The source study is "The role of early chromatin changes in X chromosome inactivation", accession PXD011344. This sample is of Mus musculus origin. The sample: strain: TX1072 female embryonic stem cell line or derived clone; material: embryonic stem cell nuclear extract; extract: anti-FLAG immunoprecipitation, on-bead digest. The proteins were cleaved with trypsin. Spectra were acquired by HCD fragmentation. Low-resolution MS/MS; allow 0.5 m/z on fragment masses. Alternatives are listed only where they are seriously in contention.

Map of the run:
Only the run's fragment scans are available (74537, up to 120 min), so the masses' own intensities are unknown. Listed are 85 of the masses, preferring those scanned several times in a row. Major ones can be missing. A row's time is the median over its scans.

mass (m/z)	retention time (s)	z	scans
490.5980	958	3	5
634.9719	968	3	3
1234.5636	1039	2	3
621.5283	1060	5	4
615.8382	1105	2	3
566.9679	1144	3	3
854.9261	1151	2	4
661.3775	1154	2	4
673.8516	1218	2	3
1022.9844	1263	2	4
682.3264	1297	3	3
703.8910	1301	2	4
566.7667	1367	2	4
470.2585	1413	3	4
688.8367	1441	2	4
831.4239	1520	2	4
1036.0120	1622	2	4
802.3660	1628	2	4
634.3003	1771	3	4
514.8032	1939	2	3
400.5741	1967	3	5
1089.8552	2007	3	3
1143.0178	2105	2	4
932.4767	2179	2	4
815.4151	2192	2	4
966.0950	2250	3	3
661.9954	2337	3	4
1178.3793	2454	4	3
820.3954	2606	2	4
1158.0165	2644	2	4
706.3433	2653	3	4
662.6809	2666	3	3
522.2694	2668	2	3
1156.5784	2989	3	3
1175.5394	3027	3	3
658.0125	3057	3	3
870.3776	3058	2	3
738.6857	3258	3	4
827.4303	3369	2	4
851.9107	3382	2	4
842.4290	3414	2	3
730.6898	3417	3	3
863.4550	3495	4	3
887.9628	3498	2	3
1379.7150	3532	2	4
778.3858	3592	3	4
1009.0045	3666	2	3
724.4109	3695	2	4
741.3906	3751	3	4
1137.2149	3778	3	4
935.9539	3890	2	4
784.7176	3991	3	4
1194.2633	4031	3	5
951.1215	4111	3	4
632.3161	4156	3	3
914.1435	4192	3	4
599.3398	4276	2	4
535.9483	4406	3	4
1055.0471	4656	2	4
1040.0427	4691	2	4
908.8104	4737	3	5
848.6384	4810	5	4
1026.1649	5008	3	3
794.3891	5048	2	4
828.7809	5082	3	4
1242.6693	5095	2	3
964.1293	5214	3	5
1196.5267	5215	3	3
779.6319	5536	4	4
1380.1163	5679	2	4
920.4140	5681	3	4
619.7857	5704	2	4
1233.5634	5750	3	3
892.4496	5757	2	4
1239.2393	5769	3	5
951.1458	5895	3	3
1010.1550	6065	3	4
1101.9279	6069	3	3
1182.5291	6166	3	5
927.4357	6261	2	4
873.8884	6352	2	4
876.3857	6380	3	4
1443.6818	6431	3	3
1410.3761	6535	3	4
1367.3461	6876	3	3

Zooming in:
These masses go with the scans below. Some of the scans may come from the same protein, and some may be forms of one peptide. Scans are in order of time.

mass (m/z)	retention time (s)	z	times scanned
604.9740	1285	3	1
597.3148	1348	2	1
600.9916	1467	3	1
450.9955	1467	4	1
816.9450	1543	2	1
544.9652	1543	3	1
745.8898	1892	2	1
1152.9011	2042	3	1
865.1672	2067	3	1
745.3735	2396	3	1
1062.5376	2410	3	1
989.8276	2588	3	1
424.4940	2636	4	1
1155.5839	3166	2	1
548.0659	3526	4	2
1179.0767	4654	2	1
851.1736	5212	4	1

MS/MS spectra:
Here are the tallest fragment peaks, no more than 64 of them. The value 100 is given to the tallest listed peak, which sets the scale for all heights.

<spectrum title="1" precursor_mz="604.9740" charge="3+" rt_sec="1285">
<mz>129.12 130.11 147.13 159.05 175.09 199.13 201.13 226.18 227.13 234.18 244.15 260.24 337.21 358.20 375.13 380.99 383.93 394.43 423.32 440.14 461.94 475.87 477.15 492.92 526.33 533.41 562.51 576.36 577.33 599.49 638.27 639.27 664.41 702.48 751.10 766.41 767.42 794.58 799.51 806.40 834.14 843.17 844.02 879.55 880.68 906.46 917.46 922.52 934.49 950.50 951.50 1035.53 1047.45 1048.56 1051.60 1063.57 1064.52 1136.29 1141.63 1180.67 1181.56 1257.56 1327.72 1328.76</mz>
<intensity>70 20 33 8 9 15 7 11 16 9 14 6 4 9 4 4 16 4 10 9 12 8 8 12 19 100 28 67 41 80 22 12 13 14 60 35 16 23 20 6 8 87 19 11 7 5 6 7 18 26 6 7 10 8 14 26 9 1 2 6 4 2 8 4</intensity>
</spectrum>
Peak assignments: y(1) +K 147.13; y(2) +S 234.18; y(6) 638.27; y(7) +K 766.41; y(7)(2+) 383.93; y(8) +I 879.55; y(8)(2+) 440.14; y(9) +A 950.50; y(9)(2+) 475.87; y(10) +T 1051.60; y(10)(2+) 526.33; y(11) +E 1180.67; y(11)(3+) 394.43; y(12) +F 1327.72; y(12)(2+) 664.41; y(14)(2+) +EM 794.58; y(15)(2+) +P 843.17; y(15)(3+) 562.51; b(2) +KP 226.18; b(8) 934.49; b(9) +I 1047.45; y(1)-H2O 129.12; b(3)-H2O 337.21; b(8)-NH3 917.46; a(8) 906.46; b(15)(2+) or y(15)-H2O(2+) 834.14; y(6)+i 639.27; y(7)+i 767.42; y(8)+i 880.68; y(9)+i 951.50; b(9)+i 1048.56; y(11)+i 1181.56; y(12)+i 1328.76
Proposed peptide: KPEMFETAIKESTSSK
Probability correct: 99%
From: General transcription factor II-I (Gtf2i, Q9ESZ8)

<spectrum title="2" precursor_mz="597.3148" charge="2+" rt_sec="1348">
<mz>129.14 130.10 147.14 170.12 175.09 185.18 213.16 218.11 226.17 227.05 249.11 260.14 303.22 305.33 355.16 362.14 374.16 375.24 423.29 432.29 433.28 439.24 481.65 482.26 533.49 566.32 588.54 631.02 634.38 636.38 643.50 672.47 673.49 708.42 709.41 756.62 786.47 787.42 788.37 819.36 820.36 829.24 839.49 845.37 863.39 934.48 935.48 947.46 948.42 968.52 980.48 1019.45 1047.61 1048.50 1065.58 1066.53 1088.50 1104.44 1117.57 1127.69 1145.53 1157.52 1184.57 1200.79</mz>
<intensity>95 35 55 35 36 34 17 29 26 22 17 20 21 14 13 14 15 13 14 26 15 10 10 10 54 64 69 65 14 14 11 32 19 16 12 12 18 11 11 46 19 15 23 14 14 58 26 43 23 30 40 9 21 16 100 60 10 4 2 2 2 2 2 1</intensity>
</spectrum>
Against scan 1, the neutral mass is about 619.29 Da lighter. The peaks in common include scan 1's b(2), b(8), b(9) and y(1). Shifted by that mass, divided by the ion's charge: scan 1's y(8) to 260.14 (y(2) here), y(10) to 432.29 (y(4) here), y(12) to 708.42 (y(6) here), y(15)(2+) to 533.49 (y(9)(2+) here).
Peak assignments: y(1) +K 147.14; y(2) +I 260.14; y(4) +TA 432.29; y(6) +FE 708.42; y(7) +M 839.49; y(8) +E 968.52; y(9) +P 1065.58; y(9)(2+) 533.49; b(2) +KP 226.17; b(3) +E 355.16; b(7) 863.39; b(8) +A 934.48; b(9) +I 1047.61; y(1)-H2O 129.14; b(7)-H2O 845.37; precursor-H2O(2+) 588.54; b(8)+i 935.48; y(9)+i 1066.53
Proposed peptide: KPEMFETAIK
Probability correct: 99%
From: General transcription factor II-I (Gtf2i, Q9ESZ8)

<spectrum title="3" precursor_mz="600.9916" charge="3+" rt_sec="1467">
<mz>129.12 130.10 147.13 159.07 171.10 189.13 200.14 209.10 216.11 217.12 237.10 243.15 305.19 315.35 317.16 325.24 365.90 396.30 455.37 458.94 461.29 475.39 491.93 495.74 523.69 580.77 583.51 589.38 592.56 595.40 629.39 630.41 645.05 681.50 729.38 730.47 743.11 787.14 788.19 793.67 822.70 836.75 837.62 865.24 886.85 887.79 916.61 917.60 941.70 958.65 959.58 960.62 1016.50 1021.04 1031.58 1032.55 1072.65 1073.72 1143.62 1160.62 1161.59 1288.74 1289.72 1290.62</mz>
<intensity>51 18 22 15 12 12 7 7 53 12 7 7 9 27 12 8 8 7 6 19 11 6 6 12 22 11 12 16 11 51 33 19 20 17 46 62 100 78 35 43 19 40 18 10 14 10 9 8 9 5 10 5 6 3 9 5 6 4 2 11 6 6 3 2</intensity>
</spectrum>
Peak assignments: y(1) +K 147.13; y(6) 730.47; y(6)(2+) 365.90; y(7) +W 916.61; y(7)(2+) 458.94; y(8) +D 1031.58; y(9) +E 1160.62; y(9)(2+) 580.77; y(10) +K 1288.74; y(10)(2+) 645.05; y(12)(2+) +PV 743.11; y(12)(3+) 495.74; y(13)(2+) +T 793.67; b(2) +TN 216.11; b(3) +T 317.16; y(1)-H2O 129.12; y(9)-NH3 1143.62; b(4)-H2O 396.30; precursor-H2O(3+) 595.40; immonium W 159.07; y(8)+i 1032.55; y(9)+i 1161.59; y(10)+i 1289.72
Proposed peptide: TNTPVKEDWNVRITK
Probability correct: 99%
From: General transcription factor II-I (Gtf2i, Q9ESZ8)

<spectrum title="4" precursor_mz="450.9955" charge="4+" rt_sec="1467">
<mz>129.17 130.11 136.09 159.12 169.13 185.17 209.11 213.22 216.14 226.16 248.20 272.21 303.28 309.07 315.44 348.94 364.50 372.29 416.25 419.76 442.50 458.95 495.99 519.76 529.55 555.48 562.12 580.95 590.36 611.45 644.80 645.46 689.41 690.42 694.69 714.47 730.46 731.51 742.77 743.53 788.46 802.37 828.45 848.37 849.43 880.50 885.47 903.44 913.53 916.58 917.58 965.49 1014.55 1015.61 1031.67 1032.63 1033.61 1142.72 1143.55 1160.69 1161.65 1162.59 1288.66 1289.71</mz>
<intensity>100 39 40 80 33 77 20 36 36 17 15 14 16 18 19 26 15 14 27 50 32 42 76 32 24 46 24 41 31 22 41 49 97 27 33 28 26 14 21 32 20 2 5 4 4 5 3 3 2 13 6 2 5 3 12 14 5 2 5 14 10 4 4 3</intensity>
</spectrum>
Same neutral mass as scan 3, in a different charge state and at about the same time. Recurring here: scan 3's y(7)(2+), y(8), y(9), y(9)(2+), y(10), y(10)(2+), y(12)(2+) and y(12)(3+).
Peak assignments: y(2) +TK 248.20; y(5)(2+) +VRI 309.07; y(6) +N 730.46; y(7) +W 916.58; y(7)(2+) 458.95; y(8) +D 1031.67; y(9) +E 1160.69; y(9)(2+) 580.95; y(10) +K 1288.66; y(10)(2+) 644.80; y(11)(2+) +V 694.69; y(12)(2+) +P 742.77; y(12)(3+) 495.99; y(13)(3+) +T 529.55; b(2) +TN 216.14; b(8) 885.47; y(1)-H2O 129.17; y(8)-NH3 1014.55; y(9)-H2O 1142.72; y(9)-NH3 1143.55; immonium W 159.12; y(6)+i 731.51; y(7)+i 917.58; y(8)-NH3+i 1015.61; y(9)+i 1161.65; y(10)+i 1289.71
Proposed peptide: TNTPVKEDWNVRITK
Probability correct: 99%
From: General transcription factor II-I (Gtf2i, Q9ESZ8)

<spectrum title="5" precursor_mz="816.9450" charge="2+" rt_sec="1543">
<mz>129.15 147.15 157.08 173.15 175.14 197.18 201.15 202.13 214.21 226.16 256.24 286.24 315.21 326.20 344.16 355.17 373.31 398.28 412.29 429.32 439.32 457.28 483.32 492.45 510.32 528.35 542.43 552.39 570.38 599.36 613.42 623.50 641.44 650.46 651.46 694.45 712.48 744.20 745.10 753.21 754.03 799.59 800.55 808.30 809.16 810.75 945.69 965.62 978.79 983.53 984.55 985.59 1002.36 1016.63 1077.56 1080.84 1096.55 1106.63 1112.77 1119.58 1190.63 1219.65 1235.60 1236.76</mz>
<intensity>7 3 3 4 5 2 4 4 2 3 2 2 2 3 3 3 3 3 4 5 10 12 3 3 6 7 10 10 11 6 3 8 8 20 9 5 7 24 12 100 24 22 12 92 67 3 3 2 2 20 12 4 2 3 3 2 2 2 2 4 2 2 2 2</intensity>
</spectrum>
Peak assignments: y(1) +K 147.15; y(5) 650.46; y(9) 1106.63; y(10) +E 1235.60; y(12)(2+) +LR 753.21; b(3) +QLR 398.28; b(8) 983.53; b(9) +L 1096.55; y(1)-H2O 129.15; y(2)-NH3 286.24; y(3)-NH3 373.31; b(4)-NH3 510.32; b(8)-H2O 965.62; a(2) 214.21; b(12)(2+) or y(12)-H2O(2+) 744.20; precursor-H2O(2+) 808.30; y(5)+i 651.46; b(8)+i 984.55; y(10)+i 1236.76
Proposed peptide: QLREQVNDLFSRK
Probability correct: 99%
From: General transcription factor II-I (Gtf2i, Q9ESZ8) (or a close relative)

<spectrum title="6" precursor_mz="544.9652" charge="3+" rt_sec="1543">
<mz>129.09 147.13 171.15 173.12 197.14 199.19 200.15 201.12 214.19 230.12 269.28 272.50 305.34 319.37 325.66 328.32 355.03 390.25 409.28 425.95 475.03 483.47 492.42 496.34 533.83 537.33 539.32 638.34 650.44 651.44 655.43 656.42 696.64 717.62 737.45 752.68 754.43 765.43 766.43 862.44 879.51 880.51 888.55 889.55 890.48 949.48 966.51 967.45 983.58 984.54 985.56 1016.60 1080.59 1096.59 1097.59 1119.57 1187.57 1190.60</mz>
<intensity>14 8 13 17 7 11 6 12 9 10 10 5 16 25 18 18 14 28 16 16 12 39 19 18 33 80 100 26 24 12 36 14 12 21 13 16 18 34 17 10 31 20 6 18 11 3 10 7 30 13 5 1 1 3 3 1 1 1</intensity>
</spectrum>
The same neutral mass as scan 5, in a different charge state and at about the same time. Recurring here: that scan's b(8), b(9), y(1) and y(5).
Peak assignments: y(1) +K 147.13; y(3) +SR 390.25; y(4) +F 537.33; y(4)(2+) 269.28; y(5) +L 650.44; y(5)(2+) 325.66; y(6) +D 765.43; y(7) +N 879.51; y(11)(2+) 696.64; b(5) 655.43; b(5)(2+) 328.32; b(6) +V 754.43; b(8) +ND 983.58; b(8)(2+) 492.42; b(9) +L 1096.59; y(1)-H2O 129.09; y(7)-NH3 862.44; b(5)-NH3 638.34; b(6)-NH3 737.45; b(7)-H2O(2+) 425.95; b(8)-NH3 966.51; b(8)-H2O(2+) 483.47; a(2) 214.19; b(12)(3+) or y(12)-H2O(3+) 496.34; precursor-H2O(3+) 539.32; y(5)+i 651.44; b(5)+i 656.42; y(6)+i 766.43; y(7)+i 880.51; b(8)-NH3+i 967.45; b(8)+i 984.54
Proposed peptide: QLREQVNDLFSRK
Probability correct: 99%
From: General transcription factor II-I (Gtf2i, Q9ESZ8) (or a close relative)

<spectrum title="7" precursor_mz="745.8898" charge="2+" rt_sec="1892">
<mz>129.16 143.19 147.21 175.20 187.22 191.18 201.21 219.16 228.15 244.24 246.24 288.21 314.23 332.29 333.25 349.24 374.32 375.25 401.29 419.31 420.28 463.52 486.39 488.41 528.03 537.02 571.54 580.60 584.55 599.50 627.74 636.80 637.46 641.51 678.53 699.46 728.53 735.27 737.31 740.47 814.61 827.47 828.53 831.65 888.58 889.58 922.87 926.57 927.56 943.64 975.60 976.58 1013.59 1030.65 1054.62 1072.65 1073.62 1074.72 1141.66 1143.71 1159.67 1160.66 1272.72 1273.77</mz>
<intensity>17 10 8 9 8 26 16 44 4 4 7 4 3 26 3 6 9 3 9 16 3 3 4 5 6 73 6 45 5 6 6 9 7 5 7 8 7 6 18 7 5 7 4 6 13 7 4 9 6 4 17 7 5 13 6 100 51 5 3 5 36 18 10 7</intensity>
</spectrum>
Peak assignments: y(1) +K 147.21; y(2) +V 246.24; y(3) +K 374.32; y(5) +PI 584.55; y(6) +G 641.51; y(8) +SC 831.65; y(9) +G 888.58; y(10) +S 975.60; y(11) +P 1072.65; y(11)(2+) 537.02; y(12) +S 1159.67; y(12)(2+) 580.60; y(13) +L 1272.72; y(13)(2+) 636.80; b(2) +SM 219.16; b(3) +L 332.29; b(4) +S 419.31; y(1)-H2O 129.16; y(2)-H2O 228.15; y(8)-NH3 814.61; y(11)-H2O 1054.62; y(12)-H2O 1141.66; b(2)-H2O 201.21; b(3)-H2O 314.23; b(4)-H2O 401.29; a(2) 191.18; y(3)+i 375.25; b(4)+i 420.28; y(9)+i 889.58; y(11)+i 1073.62; y(12)+i 1160.66; y(13)+i 1273.77
Proposed peptide: SMLSPSGSCGPIKVK
Probability correct: 99%
From: General transcription factor II-I (Gtf2i, Q9ESZ8)

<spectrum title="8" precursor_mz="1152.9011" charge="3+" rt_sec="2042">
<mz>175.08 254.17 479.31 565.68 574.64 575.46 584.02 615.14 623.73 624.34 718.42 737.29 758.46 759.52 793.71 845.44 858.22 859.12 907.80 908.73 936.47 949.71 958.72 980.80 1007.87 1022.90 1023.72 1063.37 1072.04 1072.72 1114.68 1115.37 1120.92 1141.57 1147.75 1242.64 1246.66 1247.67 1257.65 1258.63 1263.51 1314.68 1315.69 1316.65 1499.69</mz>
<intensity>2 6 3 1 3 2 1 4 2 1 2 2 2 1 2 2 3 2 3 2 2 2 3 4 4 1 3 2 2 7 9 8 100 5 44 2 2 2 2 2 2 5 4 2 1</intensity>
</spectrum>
Peak assignments: y(7) 758.46; y(8) +S 845.44; y(13) 1314.68; b(2) +RP 254.17; b(11) 1246.66; b(16)(2+) 907.80; b(18)(2+) +TV 1007.87; b(19)(2+) +E 1072.04; b(4)-H3PO4 479.31; b(18)-H3PO4(2+) 958.72; y(7)+i 759.52; b(11)+i 1247.67
Proposed peptide: RPRS[Phospho]PGSNSKVPEIEVTVEGPNNSSPQTSAVR
Probability correct: 75%
Close rivals: RPRSPGS[Phospho]NSKVPEIEVTVEGPNNSSPQTSAVR - 10%; RPRSPGSNS[Phospho]KVPEIEVTVEGPNNSSPQTSAVR - 10%
Localization is not certain.
From: General transcription factor II-I (Gtf2i, Q9ESZ8)

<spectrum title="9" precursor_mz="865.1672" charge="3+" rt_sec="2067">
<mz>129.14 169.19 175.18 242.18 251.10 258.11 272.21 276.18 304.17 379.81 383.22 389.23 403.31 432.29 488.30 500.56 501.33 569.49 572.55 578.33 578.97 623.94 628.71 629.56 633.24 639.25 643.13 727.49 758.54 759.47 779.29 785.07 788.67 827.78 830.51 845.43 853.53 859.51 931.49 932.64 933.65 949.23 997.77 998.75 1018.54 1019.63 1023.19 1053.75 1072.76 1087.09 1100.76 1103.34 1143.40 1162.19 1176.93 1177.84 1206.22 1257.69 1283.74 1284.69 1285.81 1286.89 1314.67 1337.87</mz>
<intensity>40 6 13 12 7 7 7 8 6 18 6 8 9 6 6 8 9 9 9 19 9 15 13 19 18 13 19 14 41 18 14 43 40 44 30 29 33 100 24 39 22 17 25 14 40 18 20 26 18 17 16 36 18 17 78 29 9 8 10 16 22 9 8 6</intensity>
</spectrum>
Peak assignments: y(1) +R 175.18; y(2) +P 272.21; y(4) +TQ 501.33; y(4)(2+) 251.10; y(7) +TEV 830.51; y(8) +T 931.49; y(9) +S 1018.54; y(10)(2+) +H 578.33; y(11)(2+) +T 628.71; y(18)(2+) 1053.75; y(19)(2+) +V 1103.34; y(20)(2+) +F 1176.93; y(20)(3+) 785.07; y(21)(3+) +K 827.78; b(2) +IK 242.18; b(3) +F 389.23; b(4) +V 488.30; b(11) 1337.87; b(13)(2+) +TH 788.67; b(17)(2+) 997.77; y(3)-NH3 383.22; y(16)(2+) or b(16)(2+) 932.64; precursor-H2O(3+) 859.51; y(9)+i 1019.63
Proposed peptide: IKFVIKRPELLTHSTTEVTQPR
Probability correct: 99%
From: General transcription factor II-I (Gtf2i, Q9ESZ8)

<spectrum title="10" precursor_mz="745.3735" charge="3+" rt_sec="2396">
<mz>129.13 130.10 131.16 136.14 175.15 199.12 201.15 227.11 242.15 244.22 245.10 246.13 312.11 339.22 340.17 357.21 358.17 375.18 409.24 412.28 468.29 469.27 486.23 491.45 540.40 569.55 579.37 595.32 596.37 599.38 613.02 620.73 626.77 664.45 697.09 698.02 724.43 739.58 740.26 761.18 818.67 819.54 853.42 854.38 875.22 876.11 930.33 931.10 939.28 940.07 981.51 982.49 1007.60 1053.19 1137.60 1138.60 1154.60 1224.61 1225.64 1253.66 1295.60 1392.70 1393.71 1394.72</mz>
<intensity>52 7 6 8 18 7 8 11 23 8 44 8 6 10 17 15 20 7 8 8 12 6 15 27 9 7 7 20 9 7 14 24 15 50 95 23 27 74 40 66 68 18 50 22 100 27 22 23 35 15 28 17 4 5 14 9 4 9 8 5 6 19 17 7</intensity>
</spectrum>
Peak assignments: y(1) +R 175.15; y(2) +A 246.13; y(3) +Y 409.24; y(4) +W 595.32; y(5) +E 724.43; y(6) +E 853.42; y(7) +K 981.51; y(7)(2+) 491.45; y(9) +GV 1137.60; y(9)(2+) 569.55; y(10) +S 1224.61; y(10)(2+) 613.02; y(11) +A 1295.60; y(12) +P 1392.70; y(12)(2+) 697.09; y(13)(2+) +K 761.18; y(14)(2+) +D 818.67; y(15)(2+) +L 875.22; y(16)(2+) +Q 939.28; y(17)(3+) +L 664.45; y(18)(2+) +D 1053.19; b(2) +ED 245.10; b(3) +L 358.17; b(4) +Q 486.23; b(5) +L 599.38; b(11) 1154.60; b(12) +V 1253.66; b(2)-H2O 227.11; b(3)-H2O 340.17; b(4)-H2O 468.29; precursor-H2O(3+) 739.58; immonium Y 136.14; y(4)+i 596.37; y(6)+i 854.38; y(7)+i 982.49; y(9)+i 1138.60; y(10)+i 1225.64; y(12)+i 1393.71
Proposed peptide: EDLQLDKPASGVKEEWYAR
Probability correct: 99%
From: General transcription factor II-I (Gtf2i, Q9ESZ8)

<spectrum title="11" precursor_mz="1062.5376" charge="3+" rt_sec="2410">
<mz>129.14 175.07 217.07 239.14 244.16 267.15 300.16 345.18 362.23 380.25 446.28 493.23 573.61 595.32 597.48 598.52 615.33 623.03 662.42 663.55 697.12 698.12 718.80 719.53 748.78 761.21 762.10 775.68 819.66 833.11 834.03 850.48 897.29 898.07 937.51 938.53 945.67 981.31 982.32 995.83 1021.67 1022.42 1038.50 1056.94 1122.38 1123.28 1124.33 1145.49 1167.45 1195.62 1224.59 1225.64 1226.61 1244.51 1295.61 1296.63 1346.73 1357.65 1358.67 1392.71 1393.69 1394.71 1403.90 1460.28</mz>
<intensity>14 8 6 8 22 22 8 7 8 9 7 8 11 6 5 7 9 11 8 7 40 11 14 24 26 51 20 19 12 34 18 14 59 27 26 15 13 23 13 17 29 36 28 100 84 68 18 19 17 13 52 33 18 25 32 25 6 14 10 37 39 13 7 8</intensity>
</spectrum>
Peak assignments: y(1) +R 175.07; y(4) +WYA 595.32; y(10) 1224.59; y(11) +A 1295.61; y(12) +P 1392.71; y(12)(2+) 697.12; y(13)(2+) +K 761.21; y(17)(2+) 995.83; y(23)(2+) 1346.73; b(2) +HE 267.15; b(3) +L 380.25; b(4) +L 493.23; b(12)(2+) 718.80; b(13)(2+) +L 775.68; b(14)(2+) +D 833.11; b(15)(2+) +K 897.29; b(16)(2+) +P 945.67; b(3)-H2O 362.23; a(2) 239.14; b(17)(2+) or y(7) 981.31; b(10) or y(20)(2+) 1195.62; y(10)+i 1225.64; y(11)+i 1296.63; y(12)+i 1393.69
Proposed peptide: HELLNSTREDLQLDKPASGVKEEWYAR as its M+1 isotope
Probability correct: 45%
Close rivals: HELLNSTREDLQ[Deamidated]LDKPASGVKEEWYAR - 10%
From: General transcription factor II-I (Gtf2i, Q9ESZ8), if the peptide is right

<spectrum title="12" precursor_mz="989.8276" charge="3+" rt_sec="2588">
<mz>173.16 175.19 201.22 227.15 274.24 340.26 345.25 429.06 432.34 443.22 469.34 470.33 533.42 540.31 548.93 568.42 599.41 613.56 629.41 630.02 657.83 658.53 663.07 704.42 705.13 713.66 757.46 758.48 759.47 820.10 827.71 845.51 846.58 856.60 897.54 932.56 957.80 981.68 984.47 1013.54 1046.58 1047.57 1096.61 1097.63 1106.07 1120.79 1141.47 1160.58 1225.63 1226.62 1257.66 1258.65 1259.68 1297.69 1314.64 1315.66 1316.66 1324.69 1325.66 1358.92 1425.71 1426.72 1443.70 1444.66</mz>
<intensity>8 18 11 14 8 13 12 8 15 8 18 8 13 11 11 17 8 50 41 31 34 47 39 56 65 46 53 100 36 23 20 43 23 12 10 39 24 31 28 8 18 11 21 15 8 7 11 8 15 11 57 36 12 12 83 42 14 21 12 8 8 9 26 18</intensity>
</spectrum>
Peak assignments: y(1) +R 175.19; y(2) +V 274.24; y(3) +A 345.25; y(3)(2+) 173.16; y(4) +S 432.34; y(5) +T 533.42; y(7) +PQ 758.48; y(8) +S 845.51; y(9) +S 932.56; y(10) +N 1046.58; y(11) +N 1160.58; y(12) +P 1257.66; y(12)(2+) 629.41; y(13) +G 1314.64; y(13)(2+) 657.83; y(14) +E 1443.70; b(5) 443.22; b(8) +SKV 757.46; b(11) +PEI 1096.61; b(11)(2+) 548.93; b(12) +E 1225.63; b(12)(2+) 613.56; b(13) +V 1324.69; b(13)(2+) 663.07; b(14)(2+) +T 713.66; b(16)(2+) +VE 827.71; y(13)-NH3 1297.69; y(14)-NH3 1426.72; b(14)-H2O(2+) 704.42; y(7)+i 759.47; y(8)+i 846.58; y(10)+i 1047.57; b(11)+i 1097.63; b(12)+i 1226.62; y(12)+i 1258.65; y(13)+i 1315.66; b(13)+i 1325.66; y(14)+i 1444.66
Proposed peptide: SPGSNSKVPEIEVTVEGPNNSSPQTSAVR
Probability correct: 99%
From: General transcription factor II-I (Gtf2i, Q9ESZ8)

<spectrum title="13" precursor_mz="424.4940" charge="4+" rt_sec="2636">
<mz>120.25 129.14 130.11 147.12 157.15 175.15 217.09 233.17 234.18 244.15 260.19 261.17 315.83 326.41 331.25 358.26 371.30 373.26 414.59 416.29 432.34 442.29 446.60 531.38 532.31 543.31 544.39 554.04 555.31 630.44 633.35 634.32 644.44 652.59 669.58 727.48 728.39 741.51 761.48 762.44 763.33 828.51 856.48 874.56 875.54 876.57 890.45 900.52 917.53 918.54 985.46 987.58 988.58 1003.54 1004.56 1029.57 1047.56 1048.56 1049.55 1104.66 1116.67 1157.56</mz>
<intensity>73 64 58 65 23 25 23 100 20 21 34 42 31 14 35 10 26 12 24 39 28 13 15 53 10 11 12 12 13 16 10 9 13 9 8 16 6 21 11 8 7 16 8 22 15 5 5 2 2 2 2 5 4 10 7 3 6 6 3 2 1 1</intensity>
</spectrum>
Relative to scan 2, this peptide measures about 501.33 Da heavier. The peaks in common include scan 2's y(1), y(2) and y(4). Moved by the same mass: scan 2's b(2) to 727.48 (b(6) here), b(3) to 856.48 (b(7) here).
Peak assignments: y(1) +K 147.12; y(2) +I 260.19; y(3) +A 331.25; y(4) +T 432.34; b(2) +FI 261.17; b(5) +IKK 630.44; b(5)(2+) 315.83; b(6) +P 727.48; b(7) +E 856.48; b(8) +M 987.58; y(1)-H2O 129.14; y(5)-H2O 543.31; y(5)-NH3 544.39; y(9)-H2O 1047.56; y(9)-NH3 1048.56; y(11)-H2O(2+) 652.59; b(9)-H2O 1116.67; a(2) 233.17; immonium F 120.25; b(6)+i 728.39; b(8)+i 988.58; y(9)-NH3+i 1049.55
Proposed peptide: FIIKKPEMFETAIK
Probability correct: 99%
From: General transcription factor II-I (Gtf2i, Q9ESZ8)

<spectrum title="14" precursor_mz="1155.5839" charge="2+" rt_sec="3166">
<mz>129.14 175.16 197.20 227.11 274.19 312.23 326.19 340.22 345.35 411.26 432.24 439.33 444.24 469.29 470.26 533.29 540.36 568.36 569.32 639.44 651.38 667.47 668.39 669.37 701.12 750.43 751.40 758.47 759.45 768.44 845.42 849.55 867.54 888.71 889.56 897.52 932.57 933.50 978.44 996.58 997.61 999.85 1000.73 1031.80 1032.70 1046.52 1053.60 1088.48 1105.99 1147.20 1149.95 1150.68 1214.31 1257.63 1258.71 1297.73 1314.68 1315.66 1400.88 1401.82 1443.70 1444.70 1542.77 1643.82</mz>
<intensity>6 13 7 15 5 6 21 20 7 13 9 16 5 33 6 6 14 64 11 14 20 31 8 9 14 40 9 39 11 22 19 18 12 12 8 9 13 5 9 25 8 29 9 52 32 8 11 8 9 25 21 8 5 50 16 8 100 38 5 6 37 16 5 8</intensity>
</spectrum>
Relative to scan 12, this peptide measures about 657.31 Da lighter. Recurring here: that scan's y(5), y(7), y(8), y(9), y(10), y(12), y(13) and y(14). Moved by the same mass: scan 12's b(11) to 439.33 (b(4) here), b(12) to 568.36 (b(5) here), b(13) to 667.47 (b(6) here).
Peak assignments: y(1) +R 175.16; y(2) +V 274.19; y(3) +A 345.35; y(4) +S 432.24; y(5) +T 533.29; y(7) +PQ 758.47; y(8) +S 845.42; y(9) +S 932.57; y(10) +N 1046.52; y(12) +PN 1257.63; y(13) +G 1314.68; y(14) +E 1443.70; y(15) +V 1542.77; y(16) +T 1643.82; y(21)(2+) 1105.99; b(2) +VP 197.20; b(3) +E 326.19; b(4) +I 439.33; b(5) +E 568.36; b(6) +V 667.47; b(7) +T 768.44; b(8) +V 867.54; b(9) +E 996.58; b(10) +G 1053.60; b(11) +P 1150.68; y(13)-NH3 1297.73; b(7)-H2O 750.43; b(8)-H2O 849.55; b(9)-H2O 978.44; a(4) 411.26; a(5) 540.36; a(6) 639.44; b(5)+i 569.32; b(6)+i 668.39; b(7)-H2O+i 751.40; y(7)+i 759.45; y(9)+i 933.50; b(9)+i 997.61; y(12)+i 1258.71; y(13)+i 1315.66; y(14)+i 1444.70
Proposed peptide: VPEIEVTVEGPNNSSPQTSAVR
Probability correct: 99%
From: General transcription factor II-I (Gtf2i, Q9ESZ8)

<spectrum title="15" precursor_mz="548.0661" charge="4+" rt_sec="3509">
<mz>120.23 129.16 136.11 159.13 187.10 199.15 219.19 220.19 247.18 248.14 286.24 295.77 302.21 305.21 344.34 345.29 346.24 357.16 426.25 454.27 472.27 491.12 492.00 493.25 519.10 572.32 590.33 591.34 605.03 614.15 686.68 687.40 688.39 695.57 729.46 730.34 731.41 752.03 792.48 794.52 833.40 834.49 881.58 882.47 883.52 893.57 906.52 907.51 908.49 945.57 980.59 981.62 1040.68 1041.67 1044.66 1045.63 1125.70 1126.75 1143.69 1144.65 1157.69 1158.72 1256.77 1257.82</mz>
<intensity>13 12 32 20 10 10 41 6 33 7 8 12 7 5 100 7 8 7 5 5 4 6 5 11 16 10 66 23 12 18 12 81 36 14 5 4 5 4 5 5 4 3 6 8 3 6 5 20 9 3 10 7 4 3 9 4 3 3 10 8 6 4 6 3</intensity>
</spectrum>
Peak assignments: y(3) +ASK 305.21; y(5) +GM 493.25; y(6) +P 590.33; y(6)(2+) 295.77; y(7) +P 687.40; y(7)(2+) 344.34; y(15)(2+) 794.52; b(2) +FV 247.18; b(3) +V 346.24; b(9) 1040.68; b(11)(2+) +VS 614.15; b(12)(2+) +Y 695.57; b(13)(2+) +L 752.03; y(1)-H2O 129.16; y(6)-H2O 572.32; y(9)-H2O 945.57; b(11)-H2O(2+) 605.03; b(12)-H2O(2+) 686.68; a(2) 219.19; immonium F 120.23; immonium Y 136.11; y(6)+i 591.34; y(7)+i 688.39; b(9)+i 1041.67
Proposed peptide: FVVKKPELVVSYLPPGMASK
Probability correct: 99%
From: General transcription factor II-I (Gtf2i, Q9ESZ8)

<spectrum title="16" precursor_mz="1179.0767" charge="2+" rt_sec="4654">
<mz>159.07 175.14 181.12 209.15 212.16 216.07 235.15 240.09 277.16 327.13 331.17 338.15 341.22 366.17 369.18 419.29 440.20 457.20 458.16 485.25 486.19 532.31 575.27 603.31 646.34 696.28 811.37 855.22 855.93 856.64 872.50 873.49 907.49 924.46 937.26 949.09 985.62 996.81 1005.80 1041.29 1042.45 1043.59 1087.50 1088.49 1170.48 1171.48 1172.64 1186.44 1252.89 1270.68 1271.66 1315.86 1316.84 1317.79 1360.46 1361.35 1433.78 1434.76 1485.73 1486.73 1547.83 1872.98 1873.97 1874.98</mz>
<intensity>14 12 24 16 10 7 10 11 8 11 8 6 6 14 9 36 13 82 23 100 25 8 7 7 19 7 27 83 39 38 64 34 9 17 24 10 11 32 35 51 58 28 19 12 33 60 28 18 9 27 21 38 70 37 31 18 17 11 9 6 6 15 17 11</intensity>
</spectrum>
Peak assignments: y(1) +R 175.14; y(3) +PF 419.29; y(4) +I 532.31; y(5) +N 646.34; y(7) +PE 872.50; y(8) +L 985.62; y(9) +G 1042.45; y(10) +E 1171.48; y(11) +V 1270.68; y(12) +Y 1433.78; y(16) 1872.98; y(16)(2+) 937.26; y(17)(2+) +H 1005.80; y(18)(2+) +A 1041.29; b(2) +FE 277.16; b(4) +AH 485.25; b(6) +PN 696.28; b(7) +D 811.37; b(8) +L 924.46; b(9) +Y 1087.50; b(10) +V 1186.44; b(13) +EGL 1485.73; b(15)(2+) +PE 856.64; b(3)-NH3 331.17; b(8)-NH3 907.49; a(4) 457.20; precursor-H2O(2+) 1170.48; b(4)+i 486.19; y(7)+i 873.49; y(9)+i 1043.59; b(9)+i 1088.49; y(10)+i 1172.64; y(11)+i 1271.66; y(12)+i 1434.76; b(13)+i 1486.73; y(16)+i 1873.97
Proposed peptide: FEAHPNDLYVEGLPENIPFR
Probability correct: 99%
From: General transcription factor II-I (Gtf2i, Q9ESZ8)

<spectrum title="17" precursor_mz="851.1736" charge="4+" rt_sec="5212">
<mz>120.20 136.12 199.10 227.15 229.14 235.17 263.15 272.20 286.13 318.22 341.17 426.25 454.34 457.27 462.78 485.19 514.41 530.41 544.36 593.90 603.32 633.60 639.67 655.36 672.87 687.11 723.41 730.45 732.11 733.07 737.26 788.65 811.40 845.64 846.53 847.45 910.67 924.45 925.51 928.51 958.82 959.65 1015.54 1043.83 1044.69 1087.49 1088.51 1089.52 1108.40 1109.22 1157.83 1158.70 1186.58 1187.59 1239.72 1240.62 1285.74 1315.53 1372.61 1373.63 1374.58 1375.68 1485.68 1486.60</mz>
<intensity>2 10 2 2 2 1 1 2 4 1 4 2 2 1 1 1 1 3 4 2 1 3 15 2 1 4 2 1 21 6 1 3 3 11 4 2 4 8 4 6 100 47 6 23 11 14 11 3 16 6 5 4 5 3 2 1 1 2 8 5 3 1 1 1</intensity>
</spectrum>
Compared with scan 16, the neutral mass is about 1044.53 Da heavier. Recurring here: that scan's b(7), b(8), b(9) and b(10).
Peak assignments: y(12)(2+) 732.11; y(13)(2+) +I 788.65; y(14)(2+) +N[Deamidated] 845.64; y(15)(2+) +E 910.67; y(16)(2+) +P 958.82; y(16)(3+) 639.67; y(17)(2+) +L 1015.54; y(18)(2+) +G 1043.83; y(19)(2+) +E 1108.40; b(7) 811.40; b(8) +L 924.45; b(9) +Y 1087.49; b(9)(2+) 544.36; b(10) +V 1186.58; b(12) +EG 1372.61; b(12)(2+) 687.11; immonium Y 136.12; b(8)+i 925.51; b(9)+i 1088.51; b(10)+i 1187.59; b(12)+i 1373.63
Proposed peptide: FEAHPNDLYVEGLPEN[Deamidated]IPFRSPSWYGIPR
Probability correct: 70%
From: General transcription factor II-I (Gtf2i, Q9ESZ8), if the peptide is right

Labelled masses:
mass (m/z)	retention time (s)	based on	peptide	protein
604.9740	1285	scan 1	KPEMFETAIKESTSSK	Gtf2i
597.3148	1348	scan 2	KPEMFETAIK	Gtf2i
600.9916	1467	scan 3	TNTPVKEDWNVRITK	Gtf2i
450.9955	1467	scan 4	TNTPVKEDWNVRITK	Gtf2i
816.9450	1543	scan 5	QLREQVNDLFSRK	Gtf2i (or a close relative)
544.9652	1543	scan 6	QLREQVNDLFSRK	Gtf2i (or a close relative)
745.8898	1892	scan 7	SMLSPSGSCGPIKVK	Gtf2i
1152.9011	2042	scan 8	RPRS[Phospho]PGSNSKVPEIEVTVEGPNNSSPQTSAVR (site uncertain)	Gtf2i
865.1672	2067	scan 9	IKFVIKRPELLTHSTTEVTQPR	Gtf2i
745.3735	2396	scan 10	EDLQLDKPASGVKEEWYAR	Gtf2i
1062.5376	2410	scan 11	HELLNSTREDLQLDKPASGVKEEWYAR as its M+1 isotope (only a guess)	Gtf2i, if the peptide is right
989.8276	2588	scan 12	SPGSNSKVPEIEVTVEGPNNSSPQTSAVR	Gtf2i
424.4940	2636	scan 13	FIIKKPEMFETAIK	Gtf2i
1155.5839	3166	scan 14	VPEIEVTVEGPNNSSPQTSAVR	Gtf2i
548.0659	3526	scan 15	FVVKKPELVVSYLPPGMASK	Gtf2i
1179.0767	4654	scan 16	FEAHPNDLYVEGLPENIPFR	Gtf2i
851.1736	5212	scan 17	FEAHPNDLYVEGLPEN[Deamidated]IPFRSPSWYGIPR (uncertain)	Gtf2i, if the peptide is right

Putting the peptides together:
- Scans 1, 2, 3, 4, 5, 6, 7, 8, 9, 10, 12, 13, 14, 15 and 16: 13 peptides of General transcription factor II-I (Gtf2i, Q9ESZ8). These scans cover residues 207-221, 444-462, 495-514, 534-570, 641-660, 671-702, 803-822 and 867-879 of its 998 residues. 1 of the peptides could also come from a close relative. Scans 11 and 17 may belong here too.